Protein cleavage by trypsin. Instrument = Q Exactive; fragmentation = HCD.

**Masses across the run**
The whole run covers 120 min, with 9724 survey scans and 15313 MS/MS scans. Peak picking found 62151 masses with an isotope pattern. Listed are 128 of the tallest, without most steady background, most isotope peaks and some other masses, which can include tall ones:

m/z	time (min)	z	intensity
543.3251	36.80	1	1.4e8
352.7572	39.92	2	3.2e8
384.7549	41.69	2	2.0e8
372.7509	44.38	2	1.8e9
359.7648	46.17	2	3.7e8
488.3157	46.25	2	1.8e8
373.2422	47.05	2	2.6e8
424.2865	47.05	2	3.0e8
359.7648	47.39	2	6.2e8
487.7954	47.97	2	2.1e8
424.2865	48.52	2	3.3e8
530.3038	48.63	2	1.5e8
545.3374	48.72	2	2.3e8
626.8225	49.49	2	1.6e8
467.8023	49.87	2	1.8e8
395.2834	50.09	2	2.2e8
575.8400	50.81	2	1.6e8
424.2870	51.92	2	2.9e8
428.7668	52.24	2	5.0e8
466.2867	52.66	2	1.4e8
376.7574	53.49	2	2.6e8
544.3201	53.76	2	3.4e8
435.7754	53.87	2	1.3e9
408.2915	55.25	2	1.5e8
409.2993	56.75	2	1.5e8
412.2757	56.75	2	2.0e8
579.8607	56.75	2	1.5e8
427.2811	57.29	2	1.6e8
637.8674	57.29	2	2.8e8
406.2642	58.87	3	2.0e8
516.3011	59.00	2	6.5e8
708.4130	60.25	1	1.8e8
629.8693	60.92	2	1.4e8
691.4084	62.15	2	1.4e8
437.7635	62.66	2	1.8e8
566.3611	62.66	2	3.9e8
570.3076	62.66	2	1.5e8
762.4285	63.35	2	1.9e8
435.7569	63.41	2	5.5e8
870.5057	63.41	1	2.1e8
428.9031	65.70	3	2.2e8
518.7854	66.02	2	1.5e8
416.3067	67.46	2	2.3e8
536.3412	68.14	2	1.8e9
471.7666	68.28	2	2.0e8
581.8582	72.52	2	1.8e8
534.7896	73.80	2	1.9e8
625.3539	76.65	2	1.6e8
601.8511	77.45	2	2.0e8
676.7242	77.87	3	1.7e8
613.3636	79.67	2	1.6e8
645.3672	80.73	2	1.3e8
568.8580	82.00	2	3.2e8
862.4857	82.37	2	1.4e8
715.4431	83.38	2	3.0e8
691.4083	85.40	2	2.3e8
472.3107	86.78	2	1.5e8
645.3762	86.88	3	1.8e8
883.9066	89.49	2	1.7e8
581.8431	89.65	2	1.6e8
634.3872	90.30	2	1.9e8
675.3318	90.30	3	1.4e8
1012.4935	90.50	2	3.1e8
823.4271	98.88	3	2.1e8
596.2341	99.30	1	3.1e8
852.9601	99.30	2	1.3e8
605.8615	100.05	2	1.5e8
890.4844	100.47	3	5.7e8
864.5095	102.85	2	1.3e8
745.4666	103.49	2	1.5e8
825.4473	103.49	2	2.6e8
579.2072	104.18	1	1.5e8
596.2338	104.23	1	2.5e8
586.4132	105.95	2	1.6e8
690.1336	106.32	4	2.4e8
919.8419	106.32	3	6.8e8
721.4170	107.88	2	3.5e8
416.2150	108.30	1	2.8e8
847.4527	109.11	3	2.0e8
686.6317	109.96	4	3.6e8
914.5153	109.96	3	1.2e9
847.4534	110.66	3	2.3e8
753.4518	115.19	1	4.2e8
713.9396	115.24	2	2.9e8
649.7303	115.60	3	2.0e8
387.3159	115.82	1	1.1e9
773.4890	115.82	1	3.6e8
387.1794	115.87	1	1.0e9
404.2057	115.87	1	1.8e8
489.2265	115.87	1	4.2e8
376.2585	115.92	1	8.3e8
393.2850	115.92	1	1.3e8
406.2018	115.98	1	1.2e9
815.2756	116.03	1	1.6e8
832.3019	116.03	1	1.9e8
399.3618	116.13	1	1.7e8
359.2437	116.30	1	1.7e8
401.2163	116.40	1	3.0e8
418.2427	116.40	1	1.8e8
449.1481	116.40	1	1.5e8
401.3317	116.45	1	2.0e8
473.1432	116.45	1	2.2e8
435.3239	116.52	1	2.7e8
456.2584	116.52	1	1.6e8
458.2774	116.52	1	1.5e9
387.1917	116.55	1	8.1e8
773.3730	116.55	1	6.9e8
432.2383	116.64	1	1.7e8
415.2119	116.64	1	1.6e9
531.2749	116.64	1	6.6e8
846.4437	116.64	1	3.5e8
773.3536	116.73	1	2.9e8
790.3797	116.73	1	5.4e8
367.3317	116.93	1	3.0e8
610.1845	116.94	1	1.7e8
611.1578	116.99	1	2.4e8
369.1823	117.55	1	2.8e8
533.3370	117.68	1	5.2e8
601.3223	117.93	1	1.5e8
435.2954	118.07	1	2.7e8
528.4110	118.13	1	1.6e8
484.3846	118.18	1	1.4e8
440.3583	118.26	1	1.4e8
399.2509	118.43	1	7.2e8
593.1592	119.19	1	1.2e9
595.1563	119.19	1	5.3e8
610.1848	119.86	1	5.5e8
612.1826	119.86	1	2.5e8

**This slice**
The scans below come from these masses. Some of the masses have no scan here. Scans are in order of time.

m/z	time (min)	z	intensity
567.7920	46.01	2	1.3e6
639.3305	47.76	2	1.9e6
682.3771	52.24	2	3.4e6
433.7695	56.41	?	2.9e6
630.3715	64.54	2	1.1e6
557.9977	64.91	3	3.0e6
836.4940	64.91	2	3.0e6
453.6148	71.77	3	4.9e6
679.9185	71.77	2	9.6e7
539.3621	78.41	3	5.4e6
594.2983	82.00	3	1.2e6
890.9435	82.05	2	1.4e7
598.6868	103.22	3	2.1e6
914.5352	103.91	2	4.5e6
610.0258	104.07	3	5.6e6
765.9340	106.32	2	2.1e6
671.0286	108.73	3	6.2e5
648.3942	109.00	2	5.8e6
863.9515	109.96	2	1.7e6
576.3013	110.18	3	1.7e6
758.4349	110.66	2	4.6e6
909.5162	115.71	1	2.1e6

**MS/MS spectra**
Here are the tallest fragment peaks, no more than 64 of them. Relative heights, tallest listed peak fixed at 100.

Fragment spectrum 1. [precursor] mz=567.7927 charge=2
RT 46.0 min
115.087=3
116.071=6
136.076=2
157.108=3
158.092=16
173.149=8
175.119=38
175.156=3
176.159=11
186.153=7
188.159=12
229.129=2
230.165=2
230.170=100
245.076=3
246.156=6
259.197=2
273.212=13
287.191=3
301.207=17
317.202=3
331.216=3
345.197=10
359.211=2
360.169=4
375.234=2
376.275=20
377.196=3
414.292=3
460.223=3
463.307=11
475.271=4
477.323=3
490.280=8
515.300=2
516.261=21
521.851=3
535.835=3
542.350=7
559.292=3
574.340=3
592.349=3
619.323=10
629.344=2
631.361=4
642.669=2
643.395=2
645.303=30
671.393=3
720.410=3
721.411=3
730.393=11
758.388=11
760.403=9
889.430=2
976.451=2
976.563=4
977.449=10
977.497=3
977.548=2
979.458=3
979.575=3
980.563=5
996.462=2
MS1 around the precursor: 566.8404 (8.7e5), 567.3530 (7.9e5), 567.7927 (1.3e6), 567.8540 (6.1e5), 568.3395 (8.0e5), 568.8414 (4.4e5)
First choice: [+229.1629]-GNDEIMAR
Confidence in the match: probable, 85%
Identified fragments:
  230.170 intact tag
  175.119 y1
  645.303 b4
  516.261 b3
  158.092 y1-NH3
  730.393 a5
  758.388 b5
  619.323 y5
  490.280 y4
  246.156 y2
  360.169 y3-NH3
  377.196 y3
  157.108 y1-H2O
  287.191 b1
  259.197 a1
  229.129 y2-NH3
  889.430 b6

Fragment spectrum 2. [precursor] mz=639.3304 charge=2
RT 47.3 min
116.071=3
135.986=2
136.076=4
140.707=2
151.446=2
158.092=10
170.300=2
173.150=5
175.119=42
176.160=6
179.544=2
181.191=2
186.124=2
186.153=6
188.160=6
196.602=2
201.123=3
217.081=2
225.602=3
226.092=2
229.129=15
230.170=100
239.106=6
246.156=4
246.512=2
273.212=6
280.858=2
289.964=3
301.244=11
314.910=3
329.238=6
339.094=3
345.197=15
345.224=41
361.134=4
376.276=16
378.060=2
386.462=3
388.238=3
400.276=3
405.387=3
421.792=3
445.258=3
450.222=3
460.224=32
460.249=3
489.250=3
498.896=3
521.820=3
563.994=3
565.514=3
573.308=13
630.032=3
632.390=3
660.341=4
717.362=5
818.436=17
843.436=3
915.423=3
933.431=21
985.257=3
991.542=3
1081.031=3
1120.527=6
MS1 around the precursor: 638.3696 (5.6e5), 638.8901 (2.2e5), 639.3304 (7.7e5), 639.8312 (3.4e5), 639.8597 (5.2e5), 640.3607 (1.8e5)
First choice: [+229.1629]-DDLSGTDVAR
Confidence in the match: secure, 99%
Identified fragments:
  230.170 intact tag
  175.119 y1
  345.224 y3
  460.224 b2
  933.431 b7
  818.436 y8
  345.197 b1
  229.129 y2-NH3
  573.308 b3
  158.092 y1-NH3
  717.362 b5
  246.156 y2
  361.134 internal SGTD
  660.341 b4
  915.423 b7-H2O
  201.123 internal LS
  460.249 y4
  217.081 internal TD

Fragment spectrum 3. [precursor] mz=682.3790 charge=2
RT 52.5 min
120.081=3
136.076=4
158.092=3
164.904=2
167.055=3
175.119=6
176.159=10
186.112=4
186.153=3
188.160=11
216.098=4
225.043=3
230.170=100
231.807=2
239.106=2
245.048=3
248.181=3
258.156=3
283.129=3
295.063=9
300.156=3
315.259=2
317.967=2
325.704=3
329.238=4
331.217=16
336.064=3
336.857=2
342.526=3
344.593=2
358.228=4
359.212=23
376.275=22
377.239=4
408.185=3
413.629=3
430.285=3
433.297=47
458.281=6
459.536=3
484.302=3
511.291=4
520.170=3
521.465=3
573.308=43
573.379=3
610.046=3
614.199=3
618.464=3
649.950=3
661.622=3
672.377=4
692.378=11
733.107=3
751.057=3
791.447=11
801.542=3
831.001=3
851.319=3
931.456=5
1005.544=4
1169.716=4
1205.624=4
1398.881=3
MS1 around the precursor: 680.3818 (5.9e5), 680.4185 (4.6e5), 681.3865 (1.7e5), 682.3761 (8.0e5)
First choice: [+229.1629]-EVDVGSDGK[+229.1629]
Confidence in the match: probable, 95%
Identified fragments:
  230.170 intact tag
  433.297 y2
  573.308 b3
  359.212 b1
  376.275 y1
  331.217 a1
  692.378 y5
  791.447 y6
  458.281 b2
  931.456 b7
  672.377 b4
  1005.544 y8
  430.285 a2

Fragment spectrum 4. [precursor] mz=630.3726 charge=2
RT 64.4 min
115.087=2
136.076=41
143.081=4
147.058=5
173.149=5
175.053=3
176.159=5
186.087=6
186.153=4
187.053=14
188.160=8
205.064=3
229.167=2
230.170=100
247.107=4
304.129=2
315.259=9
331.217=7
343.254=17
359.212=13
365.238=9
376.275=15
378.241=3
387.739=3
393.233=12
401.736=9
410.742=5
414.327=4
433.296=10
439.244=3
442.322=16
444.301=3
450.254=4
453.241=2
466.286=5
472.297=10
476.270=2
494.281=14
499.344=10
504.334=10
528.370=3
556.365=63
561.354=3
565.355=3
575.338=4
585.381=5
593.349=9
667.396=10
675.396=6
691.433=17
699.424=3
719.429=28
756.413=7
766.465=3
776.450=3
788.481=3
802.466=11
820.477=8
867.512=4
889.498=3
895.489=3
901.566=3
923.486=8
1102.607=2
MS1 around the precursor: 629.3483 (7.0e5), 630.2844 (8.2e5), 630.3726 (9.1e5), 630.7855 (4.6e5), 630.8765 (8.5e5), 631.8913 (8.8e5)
First choice: [+229.1629]-YTVYAGK[+229.1629]
Confidence in the match: secure, 99%
Identified fragments:
  230.170 intact tag
  136.076 immonium Y
  376.275 y1
  494.281 b2
  393.233 b1
  667.396 y4
  433.296 y2
  504.334 y3
  593.349 b3
  365.238 a1
  756.413 b4
  466.286 a2
  867.512 y6
  575.338 b3-H2O
  766.465 y5
  565.355 a3
  476.270 b2-H2O

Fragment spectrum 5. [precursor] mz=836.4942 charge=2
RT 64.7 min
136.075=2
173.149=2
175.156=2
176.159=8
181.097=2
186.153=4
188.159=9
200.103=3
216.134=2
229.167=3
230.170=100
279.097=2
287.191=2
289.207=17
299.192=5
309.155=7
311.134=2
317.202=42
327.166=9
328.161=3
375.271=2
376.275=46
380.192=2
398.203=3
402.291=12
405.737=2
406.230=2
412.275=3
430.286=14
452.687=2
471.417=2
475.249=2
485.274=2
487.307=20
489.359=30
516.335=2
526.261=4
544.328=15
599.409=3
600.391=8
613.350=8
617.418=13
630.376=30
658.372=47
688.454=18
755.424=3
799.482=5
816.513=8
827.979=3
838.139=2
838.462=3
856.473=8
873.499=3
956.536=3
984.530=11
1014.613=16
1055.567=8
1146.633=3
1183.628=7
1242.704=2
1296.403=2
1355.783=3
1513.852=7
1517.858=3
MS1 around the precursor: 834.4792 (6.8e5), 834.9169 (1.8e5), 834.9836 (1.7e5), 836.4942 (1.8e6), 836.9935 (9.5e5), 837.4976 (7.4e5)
First choice: [+229.1629]-SLGGNPTQAQLK[+229.1629]
Confidence in the match: secure, 99%
Identified fragments:
  230.170 intact tag
  658.372 b5
  376.275 y1
  317.202 b1
  630.376 a5
  489.359 y2
  487.307 b3
  688.454 y4
  289.207 a1
  1014.613 y7
  544.328 b4
  430.286 b2
  617.418 y3
  402.291 a2
  984.530 b8
  327.166 internal PTQ
  600.391 y3-NH3
  856.473 b7
  1055.567 b9
  816.513 y5
  309.155 internal PTQ-H2O
  1183.628 b10
  799.482 y5-NH3
  526.261 internal PTQAQ
  956.536 a8
  1355.783 y11
  200.103 internal QA
  398.203 internal PTQA
  412.275 b2-H2O
  838.462 b7-H2O
  328.161 internal QAQ
  827.979 parent-NH3++
  755.424 b6
  599.409 y3-H2O
  516.335 a4
  1242.704 y10

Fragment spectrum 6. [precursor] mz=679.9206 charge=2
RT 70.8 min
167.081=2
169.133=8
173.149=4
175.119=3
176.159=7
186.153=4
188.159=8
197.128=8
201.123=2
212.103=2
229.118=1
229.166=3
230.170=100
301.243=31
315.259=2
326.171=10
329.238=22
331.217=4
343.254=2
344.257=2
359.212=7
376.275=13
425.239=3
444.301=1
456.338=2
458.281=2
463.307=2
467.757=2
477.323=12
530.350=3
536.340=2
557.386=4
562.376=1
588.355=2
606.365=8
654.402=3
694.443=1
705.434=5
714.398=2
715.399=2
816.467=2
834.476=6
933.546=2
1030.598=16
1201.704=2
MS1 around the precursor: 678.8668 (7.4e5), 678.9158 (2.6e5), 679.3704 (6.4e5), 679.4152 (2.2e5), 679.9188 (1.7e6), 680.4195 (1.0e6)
First choice: [+229.1629]-VPVEELSK[+229.1629]
Confidence in the match: probable, 95%
Identified fragments:
  230.170 intact tag
  301.243 a1
  329.238 b1
  1030.598 y7
  376.275 y1
  326.171 internal PVE
  834.476 y5
  705.434 y4
  654.402 b4
  463.307 y2
  933.546 y6
  816.467 y5-H2O

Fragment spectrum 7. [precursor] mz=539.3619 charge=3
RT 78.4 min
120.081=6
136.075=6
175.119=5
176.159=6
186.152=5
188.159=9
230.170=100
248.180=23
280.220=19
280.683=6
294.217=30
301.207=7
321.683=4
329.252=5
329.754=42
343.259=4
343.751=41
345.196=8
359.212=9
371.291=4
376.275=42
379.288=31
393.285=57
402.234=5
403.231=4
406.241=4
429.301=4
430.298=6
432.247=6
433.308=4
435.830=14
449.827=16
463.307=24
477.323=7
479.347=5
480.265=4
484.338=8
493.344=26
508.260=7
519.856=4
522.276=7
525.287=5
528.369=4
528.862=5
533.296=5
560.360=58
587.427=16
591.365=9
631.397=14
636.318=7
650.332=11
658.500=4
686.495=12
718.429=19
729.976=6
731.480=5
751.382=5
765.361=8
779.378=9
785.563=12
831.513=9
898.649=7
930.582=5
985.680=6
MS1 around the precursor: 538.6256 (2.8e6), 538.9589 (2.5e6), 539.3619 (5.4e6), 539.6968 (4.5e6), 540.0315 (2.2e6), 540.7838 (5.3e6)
First choice: [+229.1629]-K[+229.1629]VVISAPSK[+229.1629]
Confidence in the match: secure, 99%
Identified fragments:
  230.170 intact tag
  560.360 y3
  393.285 b3++
  376.275 y1
  343.751 b2++
  294.217 b1++
  493.344 b5++
  463.307 y2
  718.429 y5
  449.827 b4++
  587.427 b1
  631.397 y4
  785.563 b3
  686.495 b2
  831.513 y6
  484.338 b5-H2O++
  898.649 b4
  280.683 y3++
  985.680 b5
  930.582 y7
  528.862 b6++
  658.500 a2
  519.856 b6-H2O++

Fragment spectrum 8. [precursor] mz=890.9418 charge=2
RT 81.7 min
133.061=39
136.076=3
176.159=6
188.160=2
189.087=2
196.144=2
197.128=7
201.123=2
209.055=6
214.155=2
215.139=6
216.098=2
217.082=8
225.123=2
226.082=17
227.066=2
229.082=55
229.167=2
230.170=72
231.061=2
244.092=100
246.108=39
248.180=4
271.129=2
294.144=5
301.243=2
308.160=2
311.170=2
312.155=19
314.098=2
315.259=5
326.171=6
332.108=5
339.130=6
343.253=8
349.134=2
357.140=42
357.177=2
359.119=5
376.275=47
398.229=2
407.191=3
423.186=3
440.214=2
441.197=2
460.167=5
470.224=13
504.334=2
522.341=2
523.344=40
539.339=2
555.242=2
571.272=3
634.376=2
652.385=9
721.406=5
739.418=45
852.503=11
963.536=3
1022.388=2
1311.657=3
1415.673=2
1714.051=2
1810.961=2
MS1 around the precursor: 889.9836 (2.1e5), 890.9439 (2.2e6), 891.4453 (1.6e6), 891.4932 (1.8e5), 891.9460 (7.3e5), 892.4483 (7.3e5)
First choice: [+42.0106]-ADQLTDDQISEFK[+229.1629]
Confidence in the match: secure, 99%
Identified fragments:
  230.170 intact tag
  229.082 b2
  376.275 y1
  739.418 y4
  357.140 b3
  523.344 y2
  470.224 b4
  852.503 y5
  652.385 y3
  339.130 b3-H2O
  332.108 internal TDD
  359.119 internal DDQ
  721.406 y4-H2O
  460.167 internal TDDQ
  963.536 y6-NH3
  1311.657 y9
  571.272 b5
  314.098 internal TDD-H2O
  634.376 y3-H2O
  357.177 internal DQL

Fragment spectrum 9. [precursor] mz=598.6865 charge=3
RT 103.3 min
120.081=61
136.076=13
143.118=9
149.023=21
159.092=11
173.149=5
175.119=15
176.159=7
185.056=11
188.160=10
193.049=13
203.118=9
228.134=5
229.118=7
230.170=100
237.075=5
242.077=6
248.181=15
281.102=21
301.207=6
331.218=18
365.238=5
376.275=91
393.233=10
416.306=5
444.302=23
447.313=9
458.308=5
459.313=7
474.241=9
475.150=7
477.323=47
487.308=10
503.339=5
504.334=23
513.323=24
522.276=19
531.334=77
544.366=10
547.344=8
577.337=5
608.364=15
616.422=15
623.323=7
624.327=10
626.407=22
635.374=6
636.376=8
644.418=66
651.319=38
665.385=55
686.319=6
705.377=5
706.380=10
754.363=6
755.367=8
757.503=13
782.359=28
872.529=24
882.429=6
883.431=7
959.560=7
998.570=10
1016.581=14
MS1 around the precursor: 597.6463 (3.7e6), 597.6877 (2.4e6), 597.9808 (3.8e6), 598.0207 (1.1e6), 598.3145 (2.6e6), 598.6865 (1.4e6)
First choice: [+229.1629]-TLSIIDSGIGMTK[+229.1629]
Confidence in the match: secure, 99%
Identified fragments:
  230.170 intact tag
  376.275 y1
  531.334 b3
  644.418 b4
  665.385 y4
  477.323 y2
  513.323 b3-H2O
  872.529 b6
  444.302 b2
  626.407 b4-H2O
  331.218 b1
  608.364 y3
  616.422 a4
  1016.581 b8
  757.503 b5
  998.570 b8-H2O
  229.118 internal ID
  459.313 y2-H2O
  959.560 b7
  503.339 a3
  228.134 internal GIG
  416.306 a2

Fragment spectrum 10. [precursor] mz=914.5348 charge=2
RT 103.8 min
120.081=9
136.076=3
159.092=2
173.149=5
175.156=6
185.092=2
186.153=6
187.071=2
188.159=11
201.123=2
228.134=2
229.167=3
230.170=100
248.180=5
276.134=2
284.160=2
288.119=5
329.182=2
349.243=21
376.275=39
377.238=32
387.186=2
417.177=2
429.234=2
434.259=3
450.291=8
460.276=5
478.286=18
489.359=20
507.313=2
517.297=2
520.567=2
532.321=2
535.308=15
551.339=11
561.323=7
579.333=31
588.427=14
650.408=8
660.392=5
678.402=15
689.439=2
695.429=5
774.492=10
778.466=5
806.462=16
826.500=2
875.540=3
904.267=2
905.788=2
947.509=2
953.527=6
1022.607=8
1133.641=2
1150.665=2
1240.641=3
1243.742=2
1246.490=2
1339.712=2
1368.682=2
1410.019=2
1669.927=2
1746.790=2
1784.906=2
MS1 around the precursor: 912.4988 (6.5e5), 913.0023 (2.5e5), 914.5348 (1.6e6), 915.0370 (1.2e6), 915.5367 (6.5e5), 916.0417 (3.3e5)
First choice: [+229.1629]-FTTVQFTGEVLK[+229.1629]
Confidence in the match: secure, 99%
Identified fragments:
  230.170 intact tag
  376.275 y1
  377.238 b1
  579.333 b3
  349.243 a1
  489.359 y2
  478.286 b2
  806.462 b5
  678.402 b4
  588.427 y3
  551.339 a3
  774.492 y5
  120.081 immonium F
  650.408 a4
  1022.607 y7
  450.291 a2
  561.323 b3-H2O
  953.527 b6
  460.276 b2-H2O
  778.466 a5
  660.392 b4-H2O
  288.119 internal TGE
  1240.641 b9
  875.540 y6
  187.071 internal GE
  276.134 internal QF
  1133.641 y8-NH3
  1339.712 b10
  201.123 internal TV
  1150.665 y8
  387.186 internal TGEV
  329.182 internal TVQ
  228.134 internal VQ

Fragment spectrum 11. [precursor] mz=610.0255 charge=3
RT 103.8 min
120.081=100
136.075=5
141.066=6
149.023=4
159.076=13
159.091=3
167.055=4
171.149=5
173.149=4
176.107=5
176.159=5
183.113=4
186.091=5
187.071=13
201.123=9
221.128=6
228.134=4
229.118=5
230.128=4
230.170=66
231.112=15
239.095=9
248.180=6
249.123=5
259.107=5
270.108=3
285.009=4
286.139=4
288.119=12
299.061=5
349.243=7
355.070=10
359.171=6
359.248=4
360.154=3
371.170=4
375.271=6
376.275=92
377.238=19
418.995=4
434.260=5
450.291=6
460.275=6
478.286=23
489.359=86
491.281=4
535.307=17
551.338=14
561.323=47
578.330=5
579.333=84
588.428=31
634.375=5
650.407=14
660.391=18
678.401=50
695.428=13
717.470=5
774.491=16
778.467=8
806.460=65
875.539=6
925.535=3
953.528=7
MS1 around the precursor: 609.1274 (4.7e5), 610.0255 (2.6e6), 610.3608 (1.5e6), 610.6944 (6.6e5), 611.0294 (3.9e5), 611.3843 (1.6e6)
The same neutral mass as scan 10, in a different charge state and at about the same time. Shared peaks include scan 10's b4, b5, b6, y1, y2, y3, y5 and y6.
First choice: [+229.1629]-FTTVQFTGEVLK[+229.1629]
Confidence in the match: secure, 99%
Identified fragments:
  120.081 immonium F
  376.275 y1
  489.359 y2
  579.333 b3
  230.170 intact tag
  806.460 b5
  678.401 b4
  561.323 b3-H2O
  588.428 y3
  478.286 b2
  377.238 b1
  660.391 b4-H2O
  774.491 y5
  231.112 internal FT-H2O
  551.338 a3
  650.407 a4
  159.076 internal TG
  187.071 internal GE
  288.119 internal TGE
  201.123 internal TV
  778.467 a5
  953.528 b6
  349.243 a1
  141.066 internal TG-H2O
  460.275 b2-H2O
  221.128 internal FT-CO
  875.539 y6
  450.291 a2
  717.470 y4
  229.118 internal EV
  249.123 internal FT
  286.139 internal GEV
  183.113 internal TV-H2O
  228.134 internal VQ
  359.248 y1-NH3
  925.535 a6
  270.108 internal TGE-H2O

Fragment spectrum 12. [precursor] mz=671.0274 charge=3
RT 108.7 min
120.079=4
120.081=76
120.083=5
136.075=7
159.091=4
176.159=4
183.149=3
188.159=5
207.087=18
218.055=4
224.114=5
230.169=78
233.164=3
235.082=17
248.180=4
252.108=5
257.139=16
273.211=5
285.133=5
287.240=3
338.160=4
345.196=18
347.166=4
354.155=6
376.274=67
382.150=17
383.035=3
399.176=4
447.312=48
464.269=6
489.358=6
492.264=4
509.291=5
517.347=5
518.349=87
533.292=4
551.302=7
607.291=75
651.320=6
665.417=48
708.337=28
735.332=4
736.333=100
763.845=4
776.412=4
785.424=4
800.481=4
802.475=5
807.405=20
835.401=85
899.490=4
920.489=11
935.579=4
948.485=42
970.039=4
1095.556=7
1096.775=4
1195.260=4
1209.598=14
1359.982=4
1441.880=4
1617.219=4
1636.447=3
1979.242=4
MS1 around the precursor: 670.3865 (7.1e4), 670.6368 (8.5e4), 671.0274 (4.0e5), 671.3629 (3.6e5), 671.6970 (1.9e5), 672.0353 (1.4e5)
First choice: [+229.1629]-DFDEVLFNHFAAK[+229.1629]
Confidence in the match: secure, 99%
Identified fragments:
  736.333 b4
  518.349 y3
  835.401 b5
  230.169 intact tag
  120.081 immonium F
  607.291 b3
  376.274 y1
  665.417 y4
  447.312 y2
  948.485 b6
  708.337 a4
  807.405 a5
  345.196 b1
  257.139 internal HF-CO
  1209.598 b8
  920.489 a6
  1095.556 b7
  464.269 a2
  224.114 internal NH-CO
  285.133 internal HF
  802.475 y5
  252.108 internal NH
  492.264 b2
  899.490 y6-NH3
  399.176 internal FNH

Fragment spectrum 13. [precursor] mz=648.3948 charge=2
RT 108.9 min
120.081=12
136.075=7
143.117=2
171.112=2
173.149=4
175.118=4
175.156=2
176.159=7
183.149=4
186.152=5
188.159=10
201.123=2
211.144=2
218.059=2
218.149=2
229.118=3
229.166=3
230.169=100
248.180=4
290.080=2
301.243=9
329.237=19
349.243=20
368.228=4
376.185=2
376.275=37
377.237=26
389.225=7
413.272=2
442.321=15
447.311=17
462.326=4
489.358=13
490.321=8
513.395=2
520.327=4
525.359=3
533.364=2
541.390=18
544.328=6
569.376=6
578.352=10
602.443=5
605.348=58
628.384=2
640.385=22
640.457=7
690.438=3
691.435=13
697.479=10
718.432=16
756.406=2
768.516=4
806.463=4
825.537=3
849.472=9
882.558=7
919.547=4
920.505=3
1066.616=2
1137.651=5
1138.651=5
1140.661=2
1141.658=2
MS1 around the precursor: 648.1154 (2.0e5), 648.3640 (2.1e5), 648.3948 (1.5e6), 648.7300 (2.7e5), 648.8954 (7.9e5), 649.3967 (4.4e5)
First choice: [+229.1629]-FLDLMAK[+229.1629]
Confidence in the match: secure, 99%
Identified fragments:
  230.169 intact tag
  605.348 b3
  376.275 y1
  377.237 b1
  349.243 a1
  447.311 y2
  718.432 b4
  691.435 y4
  120.081 immonium F
  578.352 y3
  849.472 b5
  490.321 b2
  806.463 y5
  462.326 a2
  919.547 y6
  690.438 a4
  920.505 b6

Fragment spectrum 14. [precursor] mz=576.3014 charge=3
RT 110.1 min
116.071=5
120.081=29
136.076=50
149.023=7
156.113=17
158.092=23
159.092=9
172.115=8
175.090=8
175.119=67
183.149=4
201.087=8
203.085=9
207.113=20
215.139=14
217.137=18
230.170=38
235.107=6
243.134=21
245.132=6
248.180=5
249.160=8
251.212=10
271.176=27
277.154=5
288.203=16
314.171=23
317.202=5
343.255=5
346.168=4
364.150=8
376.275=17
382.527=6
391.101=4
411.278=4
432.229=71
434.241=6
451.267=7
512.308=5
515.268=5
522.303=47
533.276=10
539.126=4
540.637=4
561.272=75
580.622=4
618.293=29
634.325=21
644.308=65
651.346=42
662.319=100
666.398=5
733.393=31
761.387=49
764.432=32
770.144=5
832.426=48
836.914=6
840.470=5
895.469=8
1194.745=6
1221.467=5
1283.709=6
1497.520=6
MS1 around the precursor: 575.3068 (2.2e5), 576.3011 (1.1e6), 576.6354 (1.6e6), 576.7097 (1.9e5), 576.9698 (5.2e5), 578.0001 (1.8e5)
First choice: [+229.1629]-SDETVAMIEAYLR
Confidence in the match: secure, 99%
Identified fragments:
  662.319 b4
  561.272 b3
  432.229 b2
  175.119 y1
  644.308 b4-H2O
  136.076 immonium Y
  761.387 b5
  832.426 b6
  522.303 y4
  651.346 y5
  230.170 intact tag
  764.432 y6
  733.393 a5
  271.176 y2-NH3
  158.092 y1-NH3
  314.171 internal IEA
  243.134 internal IE
  634.325 y5-NH3
  207.113 internal AY-CO
  217.137 internal MI-CO
  288.203 y2
  215.139 internal IE-CO
  533.276 a3
  203.085 internal AM
  249.160 internal YL-CO
  175.090 internal AM-CO
  895.469 y7
  201.087 internal EA
  364.150 internal EAY
  451.267 y3
  434.241 y3-NH3
  235.107 internal AY
  245.132 internal MI
  277.154 internal YL
  317.202 b1

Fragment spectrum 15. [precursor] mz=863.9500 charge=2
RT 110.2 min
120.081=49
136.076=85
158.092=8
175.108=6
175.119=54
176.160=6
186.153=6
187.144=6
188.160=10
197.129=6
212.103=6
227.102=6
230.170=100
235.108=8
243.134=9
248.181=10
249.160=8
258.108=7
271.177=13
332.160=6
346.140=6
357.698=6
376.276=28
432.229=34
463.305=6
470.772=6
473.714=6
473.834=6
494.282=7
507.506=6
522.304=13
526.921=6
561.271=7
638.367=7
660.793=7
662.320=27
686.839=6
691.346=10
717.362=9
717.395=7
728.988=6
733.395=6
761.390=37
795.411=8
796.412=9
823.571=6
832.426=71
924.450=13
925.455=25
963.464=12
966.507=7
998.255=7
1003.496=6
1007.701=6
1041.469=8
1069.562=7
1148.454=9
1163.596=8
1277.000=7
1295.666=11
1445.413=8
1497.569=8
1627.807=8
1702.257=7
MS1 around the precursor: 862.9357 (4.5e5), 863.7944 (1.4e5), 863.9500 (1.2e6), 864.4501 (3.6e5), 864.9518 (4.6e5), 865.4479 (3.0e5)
The same neutral mass as scan 14, in a different charge state and at about the same time. The peaks in common include that scan's b2, b3, b4, b5, b6, y1 and y4.
First choice: [+229.1629]-SDETVAMIEAYLR
Confidence in the match: secure, 99%
Identified fragments:
  230.170 intact tag
  136.076 immonium Y
  832.426 b6
  175.119 y1
  761.390 b5
  432.229 b2
  662.320 b4
  522.304 y4
  271.177 y2-NH3
  963.464 b7
  1295.666 y11
  243.134 internal IE
  158.092 y1-NH3
  235.108 internal AY
  966.507 y8
  561.271 b3
  733.395 a5

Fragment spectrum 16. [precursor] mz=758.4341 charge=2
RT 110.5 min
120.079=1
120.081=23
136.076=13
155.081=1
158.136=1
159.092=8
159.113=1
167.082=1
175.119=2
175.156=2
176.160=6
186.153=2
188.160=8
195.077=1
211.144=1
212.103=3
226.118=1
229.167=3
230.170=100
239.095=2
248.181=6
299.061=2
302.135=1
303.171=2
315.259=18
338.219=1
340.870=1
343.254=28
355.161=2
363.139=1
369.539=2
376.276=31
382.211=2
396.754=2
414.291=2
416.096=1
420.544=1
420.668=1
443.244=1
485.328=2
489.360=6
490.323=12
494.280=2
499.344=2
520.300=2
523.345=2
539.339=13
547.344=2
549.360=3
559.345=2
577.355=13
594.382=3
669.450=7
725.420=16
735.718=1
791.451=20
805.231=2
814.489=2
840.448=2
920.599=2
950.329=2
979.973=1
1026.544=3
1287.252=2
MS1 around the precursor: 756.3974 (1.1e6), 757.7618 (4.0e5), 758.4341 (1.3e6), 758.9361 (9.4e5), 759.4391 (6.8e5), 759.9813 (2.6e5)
First choice: [+229.1629]-LFSVDWYK[+229.1629]
Confidence in the match: secure, 99%
Identified fragments:
  230.170 intact tag
  376.276 y1
  343.254 b1
  120.081 immonium F
  791.451 b5
  315.259 a1
  725.420 y3
  136.076 immonium Y
  539.339 y2
  577.355 b3
  490.323 b2
  159.092 immonium W
  1026.544 y6
  549.360 a3
  559.345 b3-H2O
  840.448 y4
  302.135 internal SVD

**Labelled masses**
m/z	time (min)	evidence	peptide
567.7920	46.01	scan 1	[+229.1629]-GNDEIMAR
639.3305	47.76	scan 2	[+229.1629]-DDLSGTDVAR
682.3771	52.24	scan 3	[+229.1629]-EVDVGSDGK[+229.1629]
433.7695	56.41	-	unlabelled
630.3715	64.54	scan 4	[+229.1629]-YTVYAGK[+229.1629]
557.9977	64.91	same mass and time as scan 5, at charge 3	[+229.1629]-SLGGNPTQAQLK[+229.1629]
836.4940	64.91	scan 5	[+229.1629]-SLGGNPTQAQLK[+229.1629]
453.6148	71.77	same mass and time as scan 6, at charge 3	[+229.1629]-VPVEELSK[+229.1629]
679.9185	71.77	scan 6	[+229.1629]-VPVEELSK[+229.1629]
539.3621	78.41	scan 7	[+229.1629]-K[+229.1629]VVISAPSK[+229.1629]
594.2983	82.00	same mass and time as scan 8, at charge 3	[+42.0106]-ADQLTDDQISEFK[+229.1629]
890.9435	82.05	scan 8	[+42.0106]-ADQLTDDQISEFK[+229.1629]
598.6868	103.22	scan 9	[+229.1629]-TLSIIDSGIGMTK[+229.1629]
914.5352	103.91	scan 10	[+229.1629]-FTTVQFTGEVLK[+229.1629]
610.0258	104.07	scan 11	[+229.1629]-FTTVQFTGEVLK[+229.1629]
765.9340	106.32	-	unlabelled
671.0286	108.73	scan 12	[+229.1629]-DFDEVLFNHFAAK[+229.1629]
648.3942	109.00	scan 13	[+229.1629]-FLDLMAK[+229.1629]
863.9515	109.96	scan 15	[+229.1629]-SDETVAMIEAYLR
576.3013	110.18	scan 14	[+229.1629]-SDETVAMIEAYLR
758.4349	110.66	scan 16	[+229.1629]-LFSVDWYK[+229.1629]
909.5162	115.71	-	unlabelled